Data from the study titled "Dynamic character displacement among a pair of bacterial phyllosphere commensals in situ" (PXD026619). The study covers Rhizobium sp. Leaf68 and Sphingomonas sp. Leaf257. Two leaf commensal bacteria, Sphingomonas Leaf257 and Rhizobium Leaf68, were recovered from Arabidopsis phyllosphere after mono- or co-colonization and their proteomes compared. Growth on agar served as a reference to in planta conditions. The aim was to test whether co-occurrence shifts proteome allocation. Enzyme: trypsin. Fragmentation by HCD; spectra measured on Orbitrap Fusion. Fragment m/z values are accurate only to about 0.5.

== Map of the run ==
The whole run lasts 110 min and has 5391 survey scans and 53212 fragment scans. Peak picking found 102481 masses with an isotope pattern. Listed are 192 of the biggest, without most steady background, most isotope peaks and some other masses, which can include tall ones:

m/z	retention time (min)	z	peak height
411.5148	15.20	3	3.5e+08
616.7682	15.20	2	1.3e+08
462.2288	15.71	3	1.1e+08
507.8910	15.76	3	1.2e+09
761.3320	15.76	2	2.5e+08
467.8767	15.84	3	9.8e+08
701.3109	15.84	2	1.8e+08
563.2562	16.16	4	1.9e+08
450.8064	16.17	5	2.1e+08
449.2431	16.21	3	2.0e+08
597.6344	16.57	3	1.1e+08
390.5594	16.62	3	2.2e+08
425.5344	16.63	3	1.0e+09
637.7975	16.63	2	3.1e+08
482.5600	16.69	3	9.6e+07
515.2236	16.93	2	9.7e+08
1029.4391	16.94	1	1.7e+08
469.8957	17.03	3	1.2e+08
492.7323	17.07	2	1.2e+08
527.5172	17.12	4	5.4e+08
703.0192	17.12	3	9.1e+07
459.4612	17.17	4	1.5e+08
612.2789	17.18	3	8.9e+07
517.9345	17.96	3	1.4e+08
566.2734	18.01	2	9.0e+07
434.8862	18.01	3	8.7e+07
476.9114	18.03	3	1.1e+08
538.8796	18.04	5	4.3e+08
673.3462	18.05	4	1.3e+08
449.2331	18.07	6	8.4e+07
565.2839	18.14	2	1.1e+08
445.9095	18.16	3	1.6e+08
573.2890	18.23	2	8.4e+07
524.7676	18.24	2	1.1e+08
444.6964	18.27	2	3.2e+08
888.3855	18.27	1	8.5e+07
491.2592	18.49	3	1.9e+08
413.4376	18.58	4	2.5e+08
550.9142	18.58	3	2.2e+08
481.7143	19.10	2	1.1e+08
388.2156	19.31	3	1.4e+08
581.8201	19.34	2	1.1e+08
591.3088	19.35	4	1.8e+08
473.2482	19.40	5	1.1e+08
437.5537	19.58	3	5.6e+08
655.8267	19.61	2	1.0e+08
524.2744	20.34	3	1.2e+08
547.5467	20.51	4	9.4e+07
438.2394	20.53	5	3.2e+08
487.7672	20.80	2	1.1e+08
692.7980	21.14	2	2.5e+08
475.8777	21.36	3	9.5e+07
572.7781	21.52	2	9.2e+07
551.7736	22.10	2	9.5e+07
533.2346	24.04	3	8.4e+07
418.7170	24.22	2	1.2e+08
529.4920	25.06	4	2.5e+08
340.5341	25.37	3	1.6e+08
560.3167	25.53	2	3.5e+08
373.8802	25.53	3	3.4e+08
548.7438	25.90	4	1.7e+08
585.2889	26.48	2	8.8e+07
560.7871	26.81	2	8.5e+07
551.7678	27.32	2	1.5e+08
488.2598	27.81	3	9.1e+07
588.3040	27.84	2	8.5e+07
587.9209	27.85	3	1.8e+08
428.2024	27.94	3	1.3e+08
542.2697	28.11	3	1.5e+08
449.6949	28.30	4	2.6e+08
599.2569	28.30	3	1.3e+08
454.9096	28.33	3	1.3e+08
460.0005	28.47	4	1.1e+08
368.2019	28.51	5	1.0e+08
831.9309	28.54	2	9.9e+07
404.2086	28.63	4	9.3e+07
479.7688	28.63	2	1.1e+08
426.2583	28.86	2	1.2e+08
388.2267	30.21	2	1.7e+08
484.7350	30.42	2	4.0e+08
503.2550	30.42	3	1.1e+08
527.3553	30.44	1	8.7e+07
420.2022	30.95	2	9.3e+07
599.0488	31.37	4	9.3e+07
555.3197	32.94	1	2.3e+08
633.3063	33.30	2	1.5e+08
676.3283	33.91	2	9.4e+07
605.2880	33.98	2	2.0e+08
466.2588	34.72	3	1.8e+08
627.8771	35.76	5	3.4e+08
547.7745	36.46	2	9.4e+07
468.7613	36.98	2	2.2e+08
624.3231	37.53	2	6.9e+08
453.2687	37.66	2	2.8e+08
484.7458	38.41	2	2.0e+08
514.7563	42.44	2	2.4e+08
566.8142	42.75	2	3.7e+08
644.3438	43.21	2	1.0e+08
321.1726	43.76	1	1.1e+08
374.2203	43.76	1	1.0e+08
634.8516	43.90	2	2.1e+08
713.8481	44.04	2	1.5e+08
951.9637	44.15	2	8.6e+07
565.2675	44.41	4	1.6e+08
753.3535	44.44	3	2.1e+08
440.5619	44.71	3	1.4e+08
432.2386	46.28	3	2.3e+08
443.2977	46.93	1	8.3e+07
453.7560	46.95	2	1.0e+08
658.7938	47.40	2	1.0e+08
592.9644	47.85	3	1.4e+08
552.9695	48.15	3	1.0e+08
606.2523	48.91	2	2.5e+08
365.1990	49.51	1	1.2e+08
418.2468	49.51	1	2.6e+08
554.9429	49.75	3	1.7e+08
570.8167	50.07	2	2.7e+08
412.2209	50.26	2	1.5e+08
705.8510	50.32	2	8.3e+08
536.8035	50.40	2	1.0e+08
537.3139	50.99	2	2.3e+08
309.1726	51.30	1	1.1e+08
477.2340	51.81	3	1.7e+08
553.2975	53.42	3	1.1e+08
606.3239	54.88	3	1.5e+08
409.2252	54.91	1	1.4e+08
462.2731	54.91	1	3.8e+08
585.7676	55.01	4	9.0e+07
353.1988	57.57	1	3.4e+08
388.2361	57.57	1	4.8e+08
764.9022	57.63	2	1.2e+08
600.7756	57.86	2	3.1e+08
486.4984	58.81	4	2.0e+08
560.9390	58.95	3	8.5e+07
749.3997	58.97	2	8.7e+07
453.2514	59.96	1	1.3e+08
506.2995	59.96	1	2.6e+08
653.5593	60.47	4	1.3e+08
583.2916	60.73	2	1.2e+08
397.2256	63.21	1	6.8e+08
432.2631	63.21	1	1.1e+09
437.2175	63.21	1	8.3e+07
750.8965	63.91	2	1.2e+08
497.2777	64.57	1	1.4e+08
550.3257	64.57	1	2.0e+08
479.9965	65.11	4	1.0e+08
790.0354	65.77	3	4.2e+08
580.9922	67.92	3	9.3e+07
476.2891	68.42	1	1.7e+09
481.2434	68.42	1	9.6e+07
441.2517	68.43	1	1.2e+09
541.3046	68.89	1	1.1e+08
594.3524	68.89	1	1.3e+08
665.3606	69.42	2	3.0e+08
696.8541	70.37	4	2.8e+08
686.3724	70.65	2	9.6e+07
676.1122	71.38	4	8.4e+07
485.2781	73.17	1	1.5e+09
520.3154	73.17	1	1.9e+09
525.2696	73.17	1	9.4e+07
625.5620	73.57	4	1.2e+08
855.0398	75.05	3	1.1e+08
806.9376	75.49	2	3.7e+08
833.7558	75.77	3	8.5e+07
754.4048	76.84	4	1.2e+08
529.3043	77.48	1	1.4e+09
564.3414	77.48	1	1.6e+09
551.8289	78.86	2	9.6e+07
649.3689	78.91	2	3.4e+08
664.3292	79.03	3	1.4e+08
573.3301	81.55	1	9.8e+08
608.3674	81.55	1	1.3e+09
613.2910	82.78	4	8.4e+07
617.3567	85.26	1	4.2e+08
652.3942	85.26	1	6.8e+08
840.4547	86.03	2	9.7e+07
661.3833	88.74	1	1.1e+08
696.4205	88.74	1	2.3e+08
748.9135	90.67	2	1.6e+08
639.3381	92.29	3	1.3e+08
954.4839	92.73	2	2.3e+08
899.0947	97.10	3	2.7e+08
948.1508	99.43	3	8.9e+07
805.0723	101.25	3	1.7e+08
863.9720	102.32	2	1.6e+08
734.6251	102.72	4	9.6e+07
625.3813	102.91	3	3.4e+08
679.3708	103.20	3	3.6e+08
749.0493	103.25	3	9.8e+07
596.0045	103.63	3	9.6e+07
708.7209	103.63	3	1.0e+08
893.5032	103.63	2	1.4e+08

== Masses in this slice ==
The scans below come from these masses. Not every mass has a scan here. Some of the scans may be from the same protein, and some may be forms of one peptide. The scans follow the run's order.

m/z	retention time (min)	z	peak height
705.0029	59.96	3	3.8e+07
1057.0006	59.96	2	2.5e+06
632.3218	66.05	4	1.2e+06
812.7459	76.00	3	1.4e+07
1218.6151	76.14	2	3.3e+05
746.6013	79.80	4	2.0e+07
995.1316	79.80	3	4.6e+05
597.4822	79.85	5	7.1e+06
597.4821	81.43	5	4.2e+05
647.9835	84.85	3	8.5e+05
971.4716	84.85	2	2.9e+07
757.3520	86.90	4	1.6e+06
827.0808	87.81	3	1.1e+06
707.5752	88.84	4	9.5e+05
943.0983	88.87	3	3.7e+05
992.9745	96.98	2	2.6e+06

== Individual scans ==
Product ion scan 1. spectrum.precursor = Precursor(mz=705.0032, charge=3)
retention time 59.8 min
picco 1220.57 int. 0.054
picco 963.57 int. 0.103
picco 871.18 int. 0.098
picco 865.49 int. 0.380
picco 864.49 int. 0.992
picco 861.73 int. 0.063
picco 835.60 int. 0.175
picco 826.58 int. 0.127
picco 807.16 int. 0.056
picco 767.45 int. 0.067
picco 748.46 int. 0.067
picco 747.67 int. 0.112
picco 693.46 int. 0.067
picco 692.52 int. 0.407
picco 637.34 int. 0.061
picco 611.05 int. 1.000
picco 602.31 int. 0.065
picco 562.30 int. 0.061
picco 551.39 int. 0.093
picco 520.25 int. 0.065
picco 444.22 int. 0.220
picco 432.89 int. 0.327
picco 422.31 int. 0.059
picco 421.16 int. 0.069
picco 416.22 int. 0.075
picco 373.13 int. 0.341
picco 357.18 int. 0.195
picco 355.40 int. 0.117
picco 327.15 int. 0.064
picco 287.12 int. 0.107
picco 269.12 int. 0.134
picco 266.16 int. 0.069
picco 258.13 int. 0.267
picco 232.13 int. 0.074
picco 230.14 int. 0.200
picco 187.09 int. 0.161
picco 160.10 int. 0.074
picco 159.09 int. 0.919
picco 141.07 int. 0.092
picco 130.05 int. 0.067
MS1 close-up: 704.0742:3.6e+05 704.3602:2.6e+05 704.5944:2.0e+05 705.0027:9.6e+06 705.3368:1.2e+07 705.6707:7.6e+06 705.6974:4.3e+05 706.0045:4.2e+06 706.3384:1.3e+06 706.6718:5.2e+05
Ranking:
- GEWAGTQYPC[+57.0215]VPGHEIVGR: 99%
Protein: NAD(P)-dependent alcohol dehydrogenase (N4G62_17210, A0ABU5LV14, Sphingomonas sanguinis)
Interpreted peaks:
| m/z | ion |
|---|---|
| 232.13 | y2 |
| 287.12 | y5^2 |
| 767.45 | y7 |
| 864.49 | y8 |
| 432.89 | y8^2 |
| 963.57 | y9 |
| 562.30 | y10^2 |
| 1220.57 | y11 |
| 611.05 | y11^2 |
| 692.52 | y12^2 |
| 807.16 | y14^2 |
| 871.18 | y16^2 |
| 187.09 | b2 |
| 373.13 | b3 |
| 602.31 | b6 |
| 747.67 | y13-H2O^2 |
| 416.22 | a4 |
| 444.22 | b4 or y4 |
| 826.58 | b15-H2O^2 or y15-H2O^2 |
| 835.60 | y15^2 or b15^2 |
| 159.09 | Imm-W |
| 865.49 | y8+i |

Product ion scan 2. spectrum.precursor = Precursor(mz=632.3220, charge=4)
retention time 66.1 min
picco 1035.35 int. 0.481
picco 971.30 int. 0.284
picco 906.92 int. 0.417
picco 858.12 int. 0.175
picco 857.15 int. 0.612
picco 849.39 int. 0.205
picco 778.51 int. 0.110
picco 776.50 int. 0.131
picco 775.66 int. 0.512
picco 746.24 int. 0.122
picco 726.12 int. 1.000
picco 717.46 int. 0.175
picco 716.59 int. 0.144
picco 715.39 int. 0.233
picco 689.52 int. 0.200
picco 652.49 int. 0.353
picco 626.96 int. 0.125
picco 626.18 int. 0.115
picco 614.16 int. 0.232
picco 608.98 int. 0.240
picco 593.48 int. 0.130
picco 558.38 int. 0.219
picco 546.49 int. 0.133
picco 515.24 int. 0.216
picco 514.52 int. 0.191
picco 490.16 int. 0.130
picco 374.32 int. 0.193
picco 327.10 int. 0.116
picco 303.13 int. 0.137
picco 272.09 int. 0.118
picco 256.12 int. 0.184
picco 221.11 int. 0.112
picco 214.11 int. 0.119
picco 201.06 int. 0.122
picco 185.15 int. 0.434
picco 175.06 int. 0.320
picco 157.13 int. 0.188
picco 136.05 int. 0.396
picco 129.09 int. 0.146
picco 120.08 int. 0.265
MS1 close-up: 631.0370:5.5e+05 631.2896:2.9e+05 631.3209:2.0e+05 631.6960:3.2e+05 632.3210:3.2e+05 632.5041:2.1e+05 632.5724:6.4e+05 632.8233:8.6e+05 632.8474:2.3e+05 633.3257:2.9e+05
Ranking:
- IAAAMGAEVYVFSTSPNKAEDAKR: 99%
Protein: a variant or close relative of NAD(P)-dependent alcohol dehydrogenase (N4G62_17210, A0ABU5LV14, Sphingomonas sanguinis)
Interpreted peaks:
| m/z | ion |
|---|---|
| 175.06 | y1 |
| 303.13 | y2 |
| 374.32 | y3 |
| 689.52 | y6 |
| 608.98 | y11^2 |
| 652.49 | y12^2 |
| 726.12 | y13^2 |
| 775.66 | y14^2 |
| 857.15 | y15^2 |
| 906.92 | y16^2 |
| 971.30 | y17^2 |
| 1035.35 | y19^2 |
| 185.15 | b2 |
| 256.12 | b3 |
| 327.10 | b4 |
| 515.24 | b6 |
| 715.39 | b8 |
| 157.13 | a2 or y1-H2O |
| 558.38 | y10^2 or a7 |
| 120.08 | Imm-F |
| 136.05 | Imm-Y |

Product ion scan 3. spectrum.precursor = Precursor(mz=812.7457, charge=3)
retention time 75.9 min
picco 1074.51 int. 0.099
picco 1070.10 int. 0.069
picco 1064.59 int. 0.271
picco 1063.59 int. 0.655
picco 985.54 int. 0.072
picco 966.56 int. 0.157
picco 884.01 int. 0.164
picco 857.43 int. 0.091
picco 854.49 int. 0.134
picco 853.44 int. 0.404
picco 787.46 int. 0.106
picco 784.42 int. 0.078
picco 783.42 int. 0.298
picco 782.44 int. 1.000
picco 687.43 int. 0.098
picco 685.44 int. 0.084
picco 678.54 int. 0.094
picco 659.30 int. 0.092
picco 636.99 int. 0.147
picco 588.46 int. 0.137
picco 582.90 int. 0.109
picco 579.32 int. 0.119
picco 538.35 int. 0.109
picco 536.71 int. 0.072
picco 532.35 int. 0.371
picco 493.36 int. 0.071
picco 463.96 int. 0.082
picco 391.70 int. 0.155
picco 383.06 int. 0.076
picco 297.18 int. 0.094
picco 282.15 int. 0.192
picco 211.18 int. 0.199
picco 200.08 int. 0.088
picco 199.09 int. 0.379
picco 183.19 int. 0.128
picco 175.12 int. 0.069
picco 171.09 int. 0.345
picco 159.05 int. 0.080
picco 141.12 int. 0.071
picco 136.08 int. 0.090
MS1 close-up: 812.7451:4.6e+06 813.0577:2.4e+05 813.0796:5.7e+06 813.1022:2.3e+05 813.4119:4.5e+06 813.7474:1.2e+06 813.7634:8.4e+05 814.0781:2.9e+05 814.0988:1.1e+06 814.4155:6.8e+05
Ranking:
- PTPAKGYAAQSAETPLAPFSFER: 99%
Protein: NAD(P)-dependent alcohol dehydrogenase (N4G62_17210, A0ABU5LV14, Sphingomonas sanguinis)
Interpreted peaks:
| m/z | ion |
|---|---|
| 175.12 | y1 |
| 538.35 | y4 |
| 685.44 | y5 |
| 782.44 | y6 |
| 391.70 | y6^2 |
| 853.44 | y7 |
| 966.56 | y8 |
| 1063.59 | y9 |
| 532.35 | y9^2 |
| 582.90 | y10^2 |
| 199.09 | b2 |
| 857.43 | b9 |
| 985.54 | b10 |
| 493.36 | b10^2 |
| 536.71 | b11^2 |
| 636.99 | b13^2 |
| 678.54 | b14-H2O^2 |
| 171.09 | a2 |
| 687.43 | b14^2 or a7 |
| 136.08 | Imm-Y |
| 783.42 | y6+i |
| 854.49 | y7+i |
| 1064.59 | y9+i |

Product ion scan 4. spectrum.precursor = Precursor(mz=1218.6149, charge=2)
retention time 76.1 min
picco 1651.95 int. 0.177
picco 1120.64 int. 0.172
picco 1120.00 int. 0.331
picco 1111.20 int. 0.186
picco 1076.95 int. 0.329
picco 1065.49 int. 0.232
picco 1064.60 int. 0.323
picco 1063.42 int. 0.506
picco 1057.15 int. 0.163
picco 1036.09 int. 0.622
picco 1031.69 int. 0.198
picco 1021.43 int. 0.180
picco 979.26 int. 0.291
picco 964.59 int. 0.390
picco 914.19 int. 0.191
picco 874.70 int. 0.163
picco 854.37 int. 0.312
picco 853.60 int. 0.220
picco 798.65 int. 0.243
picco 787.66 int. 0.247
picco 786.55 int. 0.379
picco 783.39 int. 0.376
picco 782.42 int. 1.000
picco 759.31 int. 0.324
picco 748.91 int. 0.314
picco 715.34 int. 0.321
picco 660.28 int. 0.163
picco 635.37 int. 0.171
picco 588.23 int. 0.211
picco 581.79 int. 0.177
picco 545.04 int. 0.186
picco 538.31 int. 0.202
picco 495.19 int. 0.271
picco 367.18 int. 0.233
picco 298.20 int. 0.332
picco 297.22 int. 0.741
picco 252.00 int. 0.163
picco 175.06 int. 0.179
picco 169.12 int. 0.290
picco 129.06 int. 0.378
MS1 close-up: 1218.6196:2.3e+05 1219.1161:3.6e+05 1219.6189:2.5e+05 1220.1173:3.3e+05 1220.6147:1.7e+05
The same neutral mass as scan 3, in a different charge state and at about the same time. The peaks in common include scan 3's y1, y4, y6, y7 and y9.
Ranking:
- PTPAKGYAAQSAETPLAPFSFER: 90%
Protein: NAD(P)-dependent alcohol dehydrogenase (N4G62_17210, A0ABU5LV14, Sphingomonas sanguinis)
Interpreted peaks:
| m/z | ion |
|---|---|
| 175.06 | y1 |
| 538.31 | y4 |
| 782.42 | y6 |
| 853.60 | y7 |
| 1063.42 | y9 |
| 1120.00 | y21^2 |
| 367.18 | b4 |
| 495.19 | b5 |
| 715.34 | b7 |
| 786.55 | b8 |
| 783.39 | y6+i |
| 787.66 | b8+i |
| 1064.60 | y9+i |

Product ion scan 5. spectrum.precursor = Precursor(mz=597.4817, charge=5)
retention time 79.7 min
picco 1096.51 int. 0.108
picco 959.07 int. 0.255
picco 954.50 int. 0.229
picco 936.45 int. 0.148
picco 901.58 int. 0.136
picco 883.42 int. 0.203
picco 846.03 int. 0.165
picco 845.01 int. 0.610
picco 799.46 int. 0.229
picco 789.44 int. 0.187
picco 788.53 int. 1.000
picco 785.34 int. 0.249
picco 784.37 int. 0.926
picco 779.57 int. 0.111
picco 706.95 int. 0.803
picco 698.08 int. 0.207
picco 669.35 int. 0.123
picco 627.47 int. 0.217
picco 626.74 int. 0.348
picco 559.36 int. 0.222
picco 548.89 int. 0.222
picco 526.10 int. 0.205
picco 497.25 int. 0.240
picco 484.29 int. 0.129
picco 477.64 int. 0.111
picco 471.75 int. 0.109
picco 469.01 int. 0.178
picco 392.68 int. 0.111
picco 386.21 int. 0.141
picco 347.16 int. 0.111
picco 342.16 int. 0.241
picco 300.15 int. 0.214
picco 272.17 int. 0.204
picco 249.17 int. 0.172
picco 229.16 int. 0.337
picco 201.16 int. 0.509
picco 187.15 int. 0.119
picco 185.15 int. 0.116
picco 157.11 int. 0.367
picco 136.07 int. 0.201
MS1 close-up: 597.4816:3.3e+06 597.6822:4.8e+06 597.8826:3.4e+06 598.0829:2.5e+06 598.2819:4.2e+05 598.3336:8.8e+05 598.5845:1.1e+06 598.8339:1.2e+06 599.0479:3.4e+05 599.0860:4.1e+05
Ranking:
- RDPQGDDVAIDILYC[+57.0215]GVC[+57.0215]HSDLHTAR: 99%
Protein: NAD(P)-dependent alcohol dehydrogenase (N4G62_17210, A0ABU5LV14, Sphingomonas sanguinis)
Interpreted peaks:
| m/z | ion |
|---|---|
| 347.16 | y3 |
| 484.29 | y4 |
| 799.46 | y7 |
| 936.45 | y8 |
| 1096.51 | y9 |
| 548.89 | y9^2 |
| 626.74 | y11^2 |
| 706.95 | y12^2 |
| 788.53 | y13^2 |
| 526.10 | y13^3 |
| 845.01 | y14^2 |
| 901.58 | y15^2 |
| 959.07 | y16^2 |
| 272.17 | b2 |
| 185.15 | b3^2 |
| 497.25 | b4 |
| 249.17 | b4^2 |
| 669.35 | b6 |
| 784.37 | b7 |
| 392.68 | b7^2 |
| 883.42 | b8 |
| 954.50 | b9 |
| 157.11 | y1-H2O |
| 229.16 | y2-NH3 |
| 779.57 | y13-H2O^2 |
| 136.07 | Imm-Y |
| 785.34 | b7+i |

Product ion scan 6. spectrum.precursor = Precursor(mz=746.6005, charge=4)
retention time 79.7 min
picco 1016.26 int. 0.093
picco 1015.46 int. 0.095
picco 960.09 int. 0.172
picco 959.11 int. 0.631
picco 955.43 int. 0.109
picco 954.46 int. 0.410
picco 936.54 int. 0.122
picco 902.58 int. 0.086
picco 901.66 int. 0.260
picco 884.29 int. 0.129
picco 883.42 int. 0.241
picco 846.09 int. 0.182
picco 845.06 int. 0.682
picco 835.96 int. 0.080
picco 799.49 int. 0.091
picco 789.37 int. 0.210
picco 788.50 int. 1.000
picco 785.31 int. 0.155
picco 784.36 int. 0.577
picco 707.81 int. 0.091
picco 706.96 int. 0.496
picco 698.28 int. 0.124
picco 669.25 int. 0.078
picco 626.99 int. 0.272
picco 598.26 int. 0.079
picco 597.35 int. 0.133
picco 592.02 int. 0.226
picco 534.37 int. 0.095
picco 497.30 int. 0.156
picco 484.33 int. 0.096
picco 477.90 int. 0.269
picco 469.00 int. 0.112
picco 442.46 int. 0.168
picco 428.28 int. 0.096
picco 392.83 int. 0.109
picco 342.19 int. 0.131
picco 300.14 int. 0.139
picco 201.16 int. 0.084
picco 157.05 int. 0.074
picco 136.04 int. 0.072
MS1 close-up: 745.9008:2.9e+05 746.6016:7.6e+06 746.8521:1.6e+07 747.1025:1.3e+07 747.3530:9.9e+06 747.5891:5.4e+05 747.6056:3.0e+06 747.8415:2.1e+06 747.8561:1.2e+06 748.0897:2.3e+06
The same neutral mass as scan 5, at another charge and at about the same time. The peaks in common include that scan's y7, y8, y11^2, y12^2, y13^2, y14^2, y15^2 and y16^2.
Ranking:
- RDPQGDDVAIDILYC[+57.0215]GVC[+57.0215]HSDLHTAR: 99%
Protein: NAD(P)-dependent alcohol dehydrogenase (N4G62_17210, A0ABU5LV14, Sphingomonas sanguinis)
Interpreted peaks:
| m/z | ion |
|---|---|
| 484.33 | y4 |
| 597.35 | y5 |
| 799.49 | y7 |
| 936.54 | y8 |
| 626.99 | y11^2 |
| 706.96 | y12^2 |
| 788.50 | y13^2 |
| 845.06 | y14^2 |
| 901.66 | y15^2 |
| 959.11 | y16^2 |
| 497.30 | b4 |
| 669.25 | b6 |
| 784.36 | b7 |
| 392.83 | b7^2 |
| 883.42 | b8 |
| 442.46 | b8^2 |
| 954.46 | b9 |
| 477.90 | b9^2 |
| 534.37 | b10^2 |
| 592.02 | b11^2 |
| 157.05 | y1-H2O |
| 835.96 | y14-H2O^2 |
| 1015.46 | y17^2 or b18-H2O^2 |
| 136.04 | Imm-Y |
| 785.31 | b7+i |
| 884.29 | b8+i |
| 955.43 | b9+i |

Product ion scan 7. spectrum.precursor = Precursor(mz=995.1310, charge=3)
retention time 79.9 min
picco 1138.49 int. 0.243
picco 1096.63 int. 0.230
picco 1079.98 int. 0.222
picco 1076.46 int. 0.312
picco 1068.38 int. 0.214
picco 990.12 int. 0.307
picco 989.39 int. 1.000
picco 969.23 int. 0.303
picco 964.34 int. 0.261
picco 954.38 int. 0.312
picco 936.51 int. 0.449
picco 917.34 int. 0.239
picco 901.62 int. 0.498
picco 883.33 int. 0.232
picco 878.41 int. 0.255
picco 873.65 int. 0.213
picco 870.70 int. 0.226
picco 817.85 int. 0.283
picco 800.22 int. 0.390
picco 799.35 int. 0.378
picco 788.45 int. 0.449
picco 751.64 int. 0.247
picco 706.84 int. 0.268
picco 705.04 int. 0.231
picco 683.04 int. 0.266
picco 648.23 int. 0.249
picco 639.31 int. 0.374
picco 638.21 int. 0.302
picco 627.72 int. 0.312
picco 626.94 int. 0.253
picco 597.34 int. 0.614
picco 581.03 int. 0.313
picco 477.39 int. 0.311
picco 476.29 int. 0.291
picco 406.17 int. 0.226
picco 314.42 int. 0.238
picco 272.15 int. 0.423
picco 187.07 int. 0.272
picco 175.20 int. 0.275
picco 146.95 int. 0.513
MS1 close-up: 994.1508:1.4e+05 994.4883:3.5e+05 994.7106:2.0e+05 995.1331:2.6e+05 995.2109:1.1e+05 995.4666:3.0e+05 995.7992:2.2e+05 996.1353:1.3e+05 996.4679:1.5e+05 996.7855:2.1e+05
Same neutral mass as scan 5, at another charge and at about the same time. The peaks in common include scan 5's b9, y7, y8, y9, y11^2, y12^2, y13^2 and y15^2.
Ranking:
- RDPQGDDVAIDILYC[+57.0215]GVC[+57.0215]HSDLHTAR: 99%
Protein: NAD(P)-dependent alcohol dehydrogenase (N4G62_17210, A0ABU5LV14, Sphingomonas sanguinis)
Interpreted peaks:
| m/z | ion |
|---|---|
| 175.20 | y1 |
| 597.34 | y5 |
| 799.35 | y7 |
| 936.51 | y8 |
| 1096.63 | y9 |
| 626.94 | y11^2 |
| 706.84 | y12^2 |
| 788.45 | y13^2 |
| 901.62 | y15^2 |
| 272.15 | b2 |
| 883.33 | b8 |
| 954.38 | b9 |
| 648.23 | b12^2 |
| 705.04 | b13^2 |
| 989.39 | precursor-H2O^3 |

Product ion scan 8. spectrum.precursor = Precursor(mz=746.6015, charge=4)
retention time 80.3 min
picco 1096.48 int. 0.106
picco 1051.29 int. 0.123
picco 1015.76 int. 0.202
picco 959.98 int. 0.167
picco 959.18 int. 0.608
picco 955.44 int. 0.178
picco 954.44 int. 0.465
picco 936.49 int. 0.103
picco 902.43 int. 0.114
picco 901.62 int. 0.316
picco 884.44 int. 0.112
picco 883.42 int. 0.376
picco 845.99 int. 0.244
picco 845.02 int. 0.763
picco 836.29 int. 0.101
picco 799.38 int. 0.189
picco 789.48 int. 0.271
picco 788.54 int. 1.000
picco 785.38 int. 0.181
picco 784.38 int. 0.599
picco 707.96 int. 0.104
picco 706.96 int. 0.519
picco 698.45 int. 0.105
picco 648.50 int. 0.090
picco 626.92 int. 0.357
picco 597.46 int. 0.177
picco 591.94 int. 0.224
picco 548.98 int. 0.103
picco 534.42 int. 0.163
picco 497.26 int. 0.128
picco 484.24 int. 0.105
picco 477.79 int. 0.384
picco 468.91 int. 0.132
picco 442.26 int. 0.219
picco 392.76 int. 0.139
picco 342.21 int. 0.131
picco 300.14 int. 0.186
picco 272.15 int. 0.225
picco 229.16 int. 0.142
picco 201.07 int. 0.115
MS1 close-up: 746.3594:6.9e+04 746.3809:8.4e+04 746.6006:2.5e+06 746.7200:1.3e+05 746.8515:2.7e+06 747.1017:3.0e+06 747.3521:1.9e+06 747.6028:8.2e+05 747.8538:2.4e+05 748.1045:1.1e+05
The same precursor as scan 6. Recurring here: that scan's y7, y8, y11^2, y12^2, y13^2, y14^2, y15^2 and y16^2.
Ranking:
- RDPQGDDVAIDILYC[+57.0215]GVC[+57.0215]HSDLHTAR: 99%
Protein: NAD(P)-dependent alcohol dehydrogenase (N4G62_17210, A0ABU5LV14, Sphingomonas sanguinis)
Interpreted peaks:
| m/z | ion |
|---|---|
| 484.24 | y4 |
| 597.46 | y5 |
| 799.38 | y7 |
| 936.49 | y8 |
| 1096.48 | y9 |
| 548.98 | y9^2 |
| 626.92 | y11^2 |
| 706.96 | y12^2 |
| 788.54 | y13^2 |
| 845.02 | y14^2 |
| 901.62 | y15^2 |
| 959.18 | y16^2 |
| 1051.29 | y18^2 |
| 272.15 | b2 |
| 497.26 | b4 |
| 784.38 | b7 |
| 392.76 | b7^2 |
| 883.42 | b8 |
| 442.26 | b8^2 |
| 954.44 | b9 |
| 477.79 | b9^2 |
| 534.42 | b10^2 |
| 591.94 | b11^2 |
| 648.50 | b12^2 |
| 229.16 | y2-NH3 |
| 468.91 | y8^2 or b9-H2O^2 |
| 1015.76 | y17^2 or b18-H2O^2 |
| 785.38 | b7+i |
| 884.44 | b8+i |
| 955.44 | b9+i |

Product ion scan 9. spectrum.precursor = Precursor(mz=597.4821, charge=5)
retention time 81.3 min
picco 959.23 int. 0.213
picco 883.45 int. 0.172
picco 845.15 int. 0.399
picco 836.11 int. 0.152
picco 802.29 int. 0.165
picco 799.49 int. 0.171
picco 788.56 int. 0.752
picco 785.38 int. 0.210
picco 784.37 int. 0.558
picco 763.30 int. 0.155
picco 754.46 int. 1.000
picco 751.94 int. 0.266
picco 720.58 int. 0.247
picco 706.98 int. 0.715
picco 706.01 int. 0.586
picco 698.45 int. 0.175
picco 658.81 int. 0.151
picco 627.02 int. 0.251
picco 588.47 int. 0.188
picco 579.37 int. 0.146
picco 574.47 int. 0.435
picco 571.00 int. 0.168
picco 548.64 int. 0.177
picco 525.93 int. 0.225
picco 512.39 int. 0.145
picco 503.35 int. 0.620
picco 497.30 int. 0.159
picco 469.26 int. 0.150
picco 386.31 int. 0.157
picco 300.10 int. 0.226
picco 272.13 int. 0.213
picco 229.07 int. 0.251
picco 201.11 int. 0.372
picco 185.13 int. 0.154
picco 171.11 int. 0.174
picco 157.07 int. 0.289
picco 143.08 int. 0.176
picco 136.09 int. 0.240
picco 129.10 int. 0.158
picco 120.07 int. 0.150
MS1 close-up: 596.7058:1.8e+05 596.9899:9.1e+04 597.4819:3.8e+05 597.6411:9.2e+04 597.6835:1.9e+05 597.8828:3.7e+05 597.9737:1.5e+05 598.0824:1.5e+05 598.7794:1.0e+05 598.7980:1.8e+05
The same neutral mass as scan 6, in a different charge state, but 2 min later. Shared peaks include that scan's b7, b8, y7, y11^2, y12^2, y13^2, y14^2 and y16^2.
Ranking:
- RDPQGDDVAIDILYC[+57.0215]GVC[+57.0215]HSDLHTAR: 90%
Protein: NAD(P)-dependent alcohol dehydrogenase (N4G62_17210, A0ABU5LV14, Sphingomonas sanguinis)
Interpreted peaks:
| m/z | ion |
|---|---|
| 799.49 | y7 |
| 627.02 | y11^2 |
| 706.98 | y12^2 |
| 788.56 | y13^2 |
| 845.15 | y14^2 |
| 959.23 | y16^2 |
| 272.13 | b2 |
| 185.13 | b3^2 |
| 497.30 | b4 |
| 784.37 | b7 |
| 883.45 | b8 |
| 157.07 | y1-H2O |
| 229.07 | y2-NH3 |
| 579.37 | y5-H2O |
| 836.11 | y14-H2O^2 |
| 129.10 | a1 |
| 136.09 | Imm-Y |
| 785.38 | b7+i |

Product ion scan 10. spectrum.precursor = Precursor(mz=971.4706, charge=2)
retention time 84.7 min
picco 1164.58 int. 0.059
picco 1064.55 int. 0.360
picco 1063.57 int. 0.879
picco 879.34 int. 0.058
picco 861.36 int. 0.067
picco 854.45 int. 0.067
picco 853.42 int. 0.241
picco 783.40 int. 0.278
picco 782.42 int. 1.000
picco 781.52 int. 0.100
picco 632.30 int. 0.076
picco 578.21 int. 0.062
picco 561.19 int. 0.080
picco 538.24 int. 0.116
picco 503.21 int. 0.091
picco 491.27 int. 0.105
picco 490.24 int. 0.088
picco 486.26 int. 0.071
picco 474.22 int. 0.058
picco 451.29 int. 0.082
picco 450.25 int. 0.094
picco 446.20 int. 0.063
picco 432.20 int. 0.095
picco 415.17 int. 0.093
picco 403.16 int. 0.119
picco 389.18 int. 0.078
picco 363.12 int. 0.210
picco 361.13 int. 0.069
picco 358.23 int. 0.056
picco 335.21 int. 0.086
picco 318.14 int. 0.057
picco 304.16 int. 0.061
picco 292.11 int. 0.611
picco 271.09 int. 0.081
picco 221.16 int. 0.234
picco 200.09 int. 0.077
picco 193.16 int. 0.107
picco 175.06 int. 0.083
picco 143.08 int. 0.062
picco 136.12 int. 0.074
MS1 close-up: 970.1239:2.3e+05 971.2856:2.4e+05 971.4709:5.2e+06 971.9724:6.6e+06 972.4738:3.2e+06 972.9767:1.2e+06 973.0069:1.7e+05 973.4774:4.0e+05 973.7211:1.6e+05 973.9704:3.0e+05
Relative to scan 4, this peptide measures about 494.29 Da lighter. Shared peaks include that scan's y1, y4, y6, y7 and y9. Moved by the same mass: scan 4's b7 to 221.16 (b2 here), b8 to 292.11 (b3 here).
Ranking:
- GYAAQSAETPLAPFSFER: 99%
Protein: NAD(P)-dependent alcohol dehydrogenase (N4G62_17210, A0ABU5LV14, Sphingomonas sanguinis)
Interpreted peaks:
| m/z | ion |
|---|---|
| 175.06 | y1 |
| 304.16 | y2 |
| 538.24 | y4 |
| 782.42 | y6 |
| 853.42 | y7 |
| 1063.57 | y9 |
| 1164.58 | y10 |
| 221.16 | b2 |
| 292.11 | b3 |
| 363.12 | b4 |
| 491.27 | b5 |
| 578.21 | b6 |
| 879.34 | b9 |
| 781.52 | y14-H2O^2 |
| 474.22 | b5-NH3 |
| 561.19 | b6-NH3 |
| 632.30 | b7-NH3 |
| 861.36 | b9-H2O |
| 193.16 | a2 |
| 335.21 | a4 |
| 136.12 | Imm-Y |
| 783.40 | y6+i |
| 854.45 | y7+i |
| 1064.55 | y9+i |

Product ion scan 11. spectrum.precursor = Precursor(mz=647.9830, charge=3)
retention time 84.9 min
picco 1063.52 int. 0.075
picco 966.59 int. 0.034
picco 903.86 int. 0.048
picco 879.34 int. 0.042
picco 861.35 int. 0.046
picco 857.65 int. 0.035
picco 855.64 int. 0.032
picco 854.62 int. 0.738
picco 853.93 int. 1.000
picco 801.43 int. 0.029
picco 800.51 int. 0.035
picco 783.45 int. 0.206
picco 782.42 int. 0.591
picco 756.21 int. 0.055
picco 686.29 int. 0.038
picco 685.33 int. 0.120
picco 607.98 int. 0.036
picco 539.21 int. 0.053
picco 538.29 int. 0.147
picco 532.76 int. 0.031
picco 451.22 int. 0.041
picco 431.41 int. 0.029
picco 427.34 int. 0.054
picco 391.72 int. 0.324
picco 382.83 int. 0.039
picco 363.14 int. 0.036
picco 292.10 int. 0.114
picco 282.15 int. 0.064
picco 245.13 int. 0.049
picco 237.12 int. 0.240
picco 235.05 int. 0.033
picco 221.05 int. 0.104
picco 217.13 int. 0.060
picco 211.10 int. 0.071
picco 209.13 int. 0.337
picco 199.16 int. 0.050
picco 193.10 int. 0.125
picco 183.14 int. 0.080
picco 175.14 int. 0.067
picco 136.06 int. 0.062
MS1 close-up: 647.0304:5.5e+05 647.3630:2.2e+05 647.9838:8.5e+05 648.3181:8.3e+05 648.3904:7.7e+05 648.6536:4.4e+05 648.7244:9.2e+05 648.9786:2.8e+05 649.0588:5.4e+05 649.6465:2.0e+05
The same neutral mass as scan 10, in a different charge state and at about the same time. Recurring here: that scan's b2, b3, b4, b9, y1, y4, y6 and y9.
Ranking:
- GYAAQSAETPLAPFSFER: 99%
Protein: NAD(P)-dependent alcohol dehydrogenase (N4G62_17210, A0ABU5LV14, Sphingomonas sanguinis)
Interpreted peaks:
| m/z | ion |
|---|---|
| 175.14 | y1 |
| 451.22 | y3 |
| 538.29 | y4 |
| 685.33 | y5 |
| 782.42 | y6 |
| 391.72 | y6^2 |
| 427.34 | y7^2 |
| 966.59 | y8 |
| 1063.52 | y9 |
| 532.76 | y9^2 |
| 221.05 | b2 |
| 292.10 | b3 |
| 363.14 | b4 |
| 879.34 | b9 |
| 237.12 | b5-H2O^2 |
| 193.10 | a2 |
| 136.06 | Imm-Y |
| 539.21 | y4+i |
| 686.29 | y5+i |
| 783.45 | y6+i |

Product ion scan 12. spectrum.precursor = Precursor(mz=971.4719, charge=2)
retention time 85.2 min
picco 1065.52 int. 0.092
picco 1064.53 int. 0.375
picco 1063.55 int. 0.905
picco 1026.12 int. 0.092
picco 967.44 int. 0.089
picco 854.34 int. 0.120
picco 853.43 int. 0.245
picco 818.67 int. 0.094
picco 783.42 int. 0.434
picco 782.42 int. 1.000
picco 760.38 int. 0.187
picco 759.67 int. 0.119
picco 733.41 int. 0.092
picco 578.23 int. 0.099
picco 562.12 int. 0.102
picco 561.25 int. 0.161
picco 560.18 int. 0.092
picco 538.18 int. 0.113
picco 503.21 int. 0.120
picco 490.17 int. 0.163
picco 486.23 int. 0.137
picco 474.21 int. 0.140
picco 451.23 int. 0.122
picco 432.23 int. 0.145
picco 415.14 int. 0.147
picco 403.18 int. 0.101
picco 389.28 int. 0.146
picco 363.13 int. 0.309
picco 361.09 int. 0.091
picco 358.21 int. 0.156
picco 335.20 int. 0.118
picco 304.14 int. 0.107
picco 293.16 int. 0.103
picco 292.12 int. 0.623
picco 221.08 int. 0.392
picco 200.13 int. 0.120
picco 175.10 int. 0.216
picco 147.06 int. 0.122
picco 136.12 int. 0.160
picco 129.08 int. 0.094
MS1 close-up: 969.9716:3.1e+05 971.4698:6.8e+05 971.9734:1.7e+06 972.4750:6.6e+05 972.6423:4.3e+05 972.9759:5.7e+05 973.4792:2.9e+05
Same neutral mass as scan 11, in a different charge state and at about the same time. The peaks in common include scan 11's b2, b3, b4, y1, y3, y4, y6 and y9.
Ranking:
- GYAAQSAETPLAPFSFER: 99%
Protein: NAD(P)-dependent alcohol dehydrogenase (N4G62_17210, A0ABU5LV14, Sphingomonas sanguinis)
Interpreted peaks:
| m/z | ion |
|---|---|
| 175.10 | y1 |
| 304.14 | y2 |
| 451.23 | y3 |
| 538.18 | y4 |
| 782.42 | y6 |
| 853.43 | y7 |
| 1063.55 | y9 |
| 221.08 | b2 |
| 292.12 | b3 |
| 363.13 | b4 |
| 578.23 | b6 |
| 474.21 | b5-NH3 |
| 560.18 | b6-H2O |
| 561.25 | b6-NH3 |
| 760.38 | b8-H2O |
| 335.20 | a4 |
| 136.12 | Imm-Y |
| 783.42 | y6+i |
| 854.34 | y7+i |
| 1064.53 | y9+i |

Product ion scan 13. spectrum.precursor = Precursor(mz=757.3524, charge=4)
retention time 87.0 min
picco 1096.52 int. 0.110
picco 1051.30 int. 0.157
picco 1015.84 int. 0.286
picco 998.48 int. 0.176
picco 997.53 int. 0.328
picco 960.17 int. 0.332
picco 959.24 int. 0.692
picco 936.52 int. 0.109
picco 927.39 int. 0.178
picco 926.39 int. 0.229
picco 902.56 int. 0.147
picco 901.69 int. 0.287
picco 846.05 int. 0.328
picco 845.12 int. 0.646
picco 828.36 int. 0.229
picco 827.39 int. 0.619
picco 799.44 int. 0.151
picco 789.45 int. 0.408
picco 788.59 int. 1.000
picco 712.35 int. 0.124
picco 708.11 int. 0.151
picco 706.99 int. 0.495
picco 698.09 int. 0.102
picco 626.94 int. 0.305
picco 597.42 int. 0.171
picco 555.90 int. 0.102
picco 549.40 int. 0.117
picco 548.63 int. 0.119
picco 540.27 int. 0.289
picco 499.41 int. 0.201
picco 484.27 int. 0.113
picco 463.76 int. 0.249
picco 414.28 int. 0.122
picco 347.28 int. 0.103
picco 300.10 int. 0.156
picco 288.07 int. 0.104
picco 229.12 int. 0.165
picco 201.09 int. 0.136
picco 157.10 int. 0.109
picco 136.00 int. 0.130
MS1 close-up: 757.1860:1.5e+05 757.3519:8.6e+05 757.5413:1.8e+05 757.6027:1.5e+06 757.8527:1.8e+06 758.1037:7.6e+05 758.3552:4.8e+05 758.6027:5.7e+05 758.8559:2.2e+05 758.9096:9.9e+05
Relative to scan 8, this peptide measures about 43.00 Da heavier. Shared peaks include that scan's y9, y11^2, y12^2, y13^2, y14^2, y15^2, y16^2 and y18^2. Moved by the same mass, divided by the ion's charge: scan 8's b4 to 540.27, b7 to 827.39, b7^2 to 414.28, b8 to 926.39, b8^2 to 463.76.
Ranking:
- [+43.0058]-RDPQGDDVAIDILYC[+57.0215]GVC[+57.0215]HSDLHTAR: 65%
- something unlisted: 35%
Protein: NAD(P)-dependent alcohol dehydrogenase (N4G62_17210, A0ABU5LV14, Sphingomonas sanguinis), if the peptide is right
Interpreted peaks:
| m/z | ion |
|---|---|
| 347.28 | y3 |
| 484.27 | y4 |
| 597.42 | y5 |
| 799.44 | y7 |
| 936.52 | y8 |
| 1096.52 | y9 |
| 626.94 | y11^2 |
| 706.99 | y12^2 |
| 788.59 | y13^2 |
| 845.12 | y14^2 |
| 901.69 | y15^2 |
| 959.24 | y16^2 |
| 1015.84 | y17^2 |
| 1051.30 | y18^2 |
| 540.27 | b4 |
| 827.39 | b7 |
| 414.28 | b7^2 |
| 926.39 | b8 |
| 463.76 | b8^2 |
| 997.53 | b9 |
| 499.41 | b9^2 |
| 555.90 | b10^2 |
| 157.10 | y1-H2O |
| 229.12 | y2-NH3 |
| 712.35 | b6 or y6 |
| 136.00 | Imm-Y |
| 828.36 | b7+i |
| 998.48 | b9+i |

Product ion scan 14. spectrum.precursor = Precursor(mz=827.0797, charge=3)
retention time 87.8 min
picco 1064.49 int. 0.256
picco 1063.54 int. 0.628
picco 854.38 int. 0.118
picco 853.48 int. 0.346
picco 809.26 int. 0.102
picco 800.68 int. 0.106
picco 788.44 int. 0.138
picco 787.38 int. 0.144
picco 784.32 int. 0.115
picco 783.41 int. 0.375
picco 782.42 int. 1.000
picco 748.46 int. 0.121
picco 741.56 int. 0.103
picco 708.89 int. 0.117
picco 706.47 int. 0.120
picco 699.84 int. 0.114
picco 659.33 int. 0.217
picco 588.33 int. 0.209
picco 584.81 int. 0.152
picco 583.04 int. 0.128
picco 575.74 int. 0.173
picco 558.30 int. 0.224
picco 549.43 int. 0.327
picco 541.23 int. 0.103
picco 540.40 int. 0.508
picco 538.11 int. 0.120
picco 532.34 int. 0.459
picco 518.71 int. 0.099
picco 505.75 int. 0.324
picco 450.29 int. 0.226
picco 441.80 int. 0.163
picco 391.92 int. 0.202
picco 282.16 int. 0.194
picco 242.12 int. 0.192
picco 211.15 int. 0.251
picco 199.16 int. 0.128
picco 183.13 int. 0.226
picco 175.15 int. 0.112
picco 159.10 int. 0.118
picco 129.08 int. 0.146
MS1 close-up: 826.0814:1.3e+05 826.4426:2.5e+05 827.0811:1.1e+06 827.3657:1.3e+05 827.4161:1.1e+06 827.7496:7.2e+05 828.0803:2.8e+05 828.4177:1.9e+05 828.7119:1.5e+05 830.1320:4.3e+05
Ranking:
- [+43.0058]-PTPAKGYAAQSAETPLAPFSFER: 25%
- something unlisted: 75%
Protein: NAD(P)-dependent alcohol dehydrogenase (N4G62_17210, A0ABU5LV14, Sphingomonas sanguinis), if the peptide is right
Interpreted peaks:
| m/z | ion |
|---|---|
| 175.15 | y1 |
| 782.42 | y6 |
| 391.92 | y6^2 |
| 853.48 | y7 |
| 1063.54 | y9 |
| 532.34 | y9^2 |
| 583.04 | y10^2 |
| 242.12 | b2 |
| 558.30 | b11^2 |
| 708.89 | b14^2 |
| 549.43 | b11-H2O^2 |
| 584.81 | b12-H2O^2 |
| 699.84 | b14-H2O^2 |
| 748.46 | b15-H2O^2 |
| 538.11 | y4 or b5 |
| 783.41 | y6+i |
| 854.38 | y7+i |
| 1064.49 | y9+i |

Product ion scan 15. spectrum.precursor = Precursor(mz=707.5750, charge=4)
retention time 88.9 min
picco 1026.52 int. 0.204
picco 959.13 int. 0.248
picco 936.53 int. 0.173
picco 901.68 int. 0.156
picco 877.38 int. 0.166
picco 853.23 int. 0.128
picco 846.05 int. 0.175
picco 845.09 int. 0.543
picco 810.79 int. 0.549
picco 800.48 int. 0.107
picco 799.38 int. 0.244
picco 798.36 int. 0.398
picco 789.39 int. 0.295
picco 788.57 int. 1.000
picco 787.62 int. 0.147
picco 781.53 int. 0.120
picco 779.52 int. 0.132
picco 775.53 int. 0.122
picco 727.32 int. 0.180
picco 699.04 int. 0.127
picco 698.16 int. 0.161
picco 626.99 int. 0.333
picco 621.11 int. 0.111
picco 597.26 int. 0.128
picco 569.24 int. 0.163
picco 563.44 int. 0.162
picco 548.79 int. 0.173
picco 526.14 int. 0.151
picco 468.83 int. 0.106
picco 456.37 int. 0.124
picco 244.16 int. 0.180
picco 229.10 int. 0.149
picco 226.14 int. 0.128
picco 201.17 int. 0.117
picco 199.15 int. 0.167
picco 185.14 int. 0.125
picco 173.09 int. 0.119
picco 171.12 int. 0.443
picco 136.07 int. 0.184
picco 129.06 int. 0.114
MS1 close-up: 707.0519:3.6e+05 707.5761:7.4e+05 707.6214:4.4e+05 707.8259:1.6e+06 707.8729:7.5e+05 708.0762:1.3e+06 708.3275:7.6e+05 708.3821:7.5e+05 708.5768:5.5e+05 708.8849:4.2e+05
Relative to scan 7, the neutral mass is about 156.10 Da lighter. Shared peaks include that scan's y5, y8 and y15^2. Moved by the same mass, divided by the ion's charge: scan 7's b8 to 727.32 (b7 here), b9 to 798.36 (b8 here), b13^2 to 626.99 (b12^2 here), y11^2 to 548.79 (y9^2 here).
Ranking:
- DPQGDDVAIDILYC[+57.0215]GVC[+57.0215]HSDLHTAR: 98%
Protein: NAD(P)-dependent alcohol dehydrogenase (N4G62_17210, A0ABU5LV14, Sphingomonas sanguinis)
Interpreted peaks:
| m/z | ion |
|---|---|
| 597.26 | y5 |
| 936.53 | y8 |
| 468.83 | y8^2 |
| 548.79 | y9^2 |
| 526.14 | y13^3 |
| 845.09 | y14^2 |
| 901.68 | y15^2 |
| 959.13 | y16^2 |
| 810.79 | y21^3 |
| 171.12 | b3^2 |
| 727.32 | b7 |
| 798.36 | b8 |
| 456.37 | b9^2 |
| 1026.52 | b10 |
| 626.99 | b12^2 |
| 185.14 | a2 |
| 779.52 | b14-H2O^2 or y13-H2O^2 |
| 788.57 | b14^2 or y13^2 |
| 136.07 | Imm-Y |

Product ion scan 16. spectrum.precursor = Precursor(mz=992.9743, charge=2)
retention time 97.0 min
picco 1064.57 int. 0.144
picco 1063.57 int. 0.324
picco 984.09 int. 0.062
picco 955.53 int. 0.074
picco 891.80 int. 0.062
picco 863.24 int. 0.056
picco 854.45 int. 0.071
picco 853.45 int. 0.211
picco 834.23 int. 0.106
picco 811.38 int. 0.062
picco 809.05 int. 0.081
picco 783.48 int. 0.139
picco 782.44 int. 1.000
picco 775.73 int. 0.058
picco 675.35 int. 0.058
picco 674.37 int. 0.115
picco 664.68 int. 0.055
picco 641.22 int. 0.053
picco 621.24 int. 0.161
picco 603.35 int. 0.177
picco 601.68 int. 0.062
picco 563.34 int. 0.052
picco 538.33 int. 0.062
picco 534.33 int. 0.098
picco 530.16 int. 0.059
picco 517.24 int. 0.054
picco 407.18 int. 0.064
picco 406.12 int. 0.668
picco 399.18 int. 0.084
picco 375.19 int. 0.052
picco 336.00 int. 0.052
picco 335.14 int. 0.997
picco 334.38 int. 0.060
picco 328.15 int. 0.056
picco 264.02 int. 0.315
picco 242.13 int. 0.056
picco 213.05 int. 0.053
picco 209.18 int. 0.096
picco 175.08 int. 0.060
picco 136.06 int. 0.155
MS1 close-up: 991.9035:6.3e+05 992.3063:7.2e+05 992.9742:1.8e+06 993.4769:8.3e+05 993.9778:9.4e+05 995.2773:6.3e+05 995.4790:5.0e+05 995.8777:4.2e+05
Relative to scan 12, the neutral mass is about 43.00 Da heavier. Shared peaks include that scan's y1, y4, y6, y7 and y9. Shifted by that mass: that scan's b2 to 264.02, b3 to 335.14, b4 to 406.12, b6 to 621.24.
Ranking:
- [+43.0058]-GYAAQSAETPLAPFSFER: 90%
Protein: NAD(P)-dependent alcohol dehydrogenase (N4G62_17210, A0ABU5LV14, Sphingomonas sanguinis)
Interpreted peaks:
| m/z | ion |
|---|---|
| 175.08 | y1 |
| 538.33 | y4 |
| 782.44 | y6 |
| 853.45 | y7 |
| 1063.57 | y9 |
| 264.02 | b2 |
| 335.14 | b3 |
| 406.12 | b4 |
| 534.33 | b5 |
| 621.24 | b6 |
| 517.24 | b5-NH3 |
| 603.35 | b6-H2O |
| 674.37 | b7-H2O |
| 984.09 | precursor-H2O^2 |
| 136.06 | Imm-Y |
| 407.18 | b4+i |
| 783.48 | y6+i |
| 854.45 | y7+i |
| 1064.57 | y9+i |

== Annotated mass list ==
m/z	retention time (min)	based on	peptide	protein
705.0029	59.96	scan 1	GEWAGTQYPC[+57.0215]VPGHEIVGR	NAD(P)-dependent alcohol dehydrogenase (A0ABU5LV14)
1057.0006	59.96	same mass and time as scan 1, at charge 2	GEWAGTQYPC[+57.0215]VPGHEIVGR	NAD(P)-dependent alcohol dehydrogenase (A0ABU5LV14)
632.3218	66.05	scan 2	IAAAMGAEVYVFSTSPNKAEDAKR	a variant or close relative of NAD(P)-dependent alcohol dehydrogenase (A0ABU5LV14)
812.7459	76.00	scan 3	PTPAKGYAAQSAETPLAPFSFER	NAD(P)-dependent alcohol dehydrogenase (A0ABU5LV14)
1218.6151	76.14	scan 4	PTPAKGYAAQSAETPLAPFSFER	NAD(P)-dependent alcohol dehydrogenase (A0ABU5LV14)
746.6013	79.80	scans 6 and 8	RDPQGDDVAIDILYC[+57.0215]GVC[+57.0215]HSDLHTAR	NAD(P)-dependent alcohol dehydrogenase (A0ABU5LV14)
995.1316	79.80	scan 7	RDPQGDDVAIDILYC[+57.0215]GVC[+57.0215]HSDLHTAR	NAD(P)-dependent alcohol dehydrogenase (A0ABU5LV14)
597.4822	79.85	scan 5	RDPQGDDVAIDILYC[+57.0215]GVC[+57.0215]HSDLHTAR	NAD(P)-dependent alcohol dehydrogenase (A0ABU5LV14)
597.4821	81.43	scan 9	RDPQGDDVAIDILYC[+57.0215]GVC[+57.0215]HSDLHTAR	NAD(P)-dependent alcohol dehydrogenase (A0ABU5LV14)
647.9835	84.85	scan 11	GYAAQSAETPLAPFSFER	NAD(P)-dependent alcohol dehydrogenase (A0ABU5LV14)
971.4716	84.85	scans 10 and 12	GYAAQSAETPLAPFSFER	NAD(P)-dependent alcohol dehydrogenase (A0ABU5LV14)
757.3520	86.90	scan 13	[+43.0058]-RDPQGDDVAIDILYC[+57.0215]GVC[+57.0215]HSDLHTAR (uncertain)	NAD(P)-dependent alcohol dehydrogenase (A0ABU5LV14), if the peptide is right
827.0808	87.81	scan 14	[+43.0058]-PTPAKGYAAQSAETPLAPFSFER (only a guess)	NAD(P)-dependent alcohol dehydrogenase (A0ABU5LV14), if the peptide is right
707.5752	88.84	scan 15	DPQGDDVAIDILYC[+57.0215]GVC[+57.0215]HSDLHTAR	NAD(P)-dependent alcohol dehydrogenase (A0ABU5LV14)
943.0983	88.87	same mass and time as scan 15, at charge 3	DPQGDDVAIDILYC[+57.0215]GVC[+57.0215]HSDLHTAR	NAD(P)-dependent alcohol dehydrogenase (A0ABU5LV14)
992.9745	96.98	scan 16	[+43.0058]-GYAAQSAETPLAPFSFER	NAD(P)-dependent alcohol dehydrogenase (A0ABU5LV14)

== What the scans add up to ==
- Scans 1, 2, 3, 4, 5, 6, 7, 8, 9, 10, 11, 12, 15 and 16: 6 peptides of NAD(P)-dependent alcohol dehydrogenase (N4G62_17210, A0ABU5LV14, Sphingomonas sanguinis) or of its close relatives. Scans 13 and 14 may belong here too.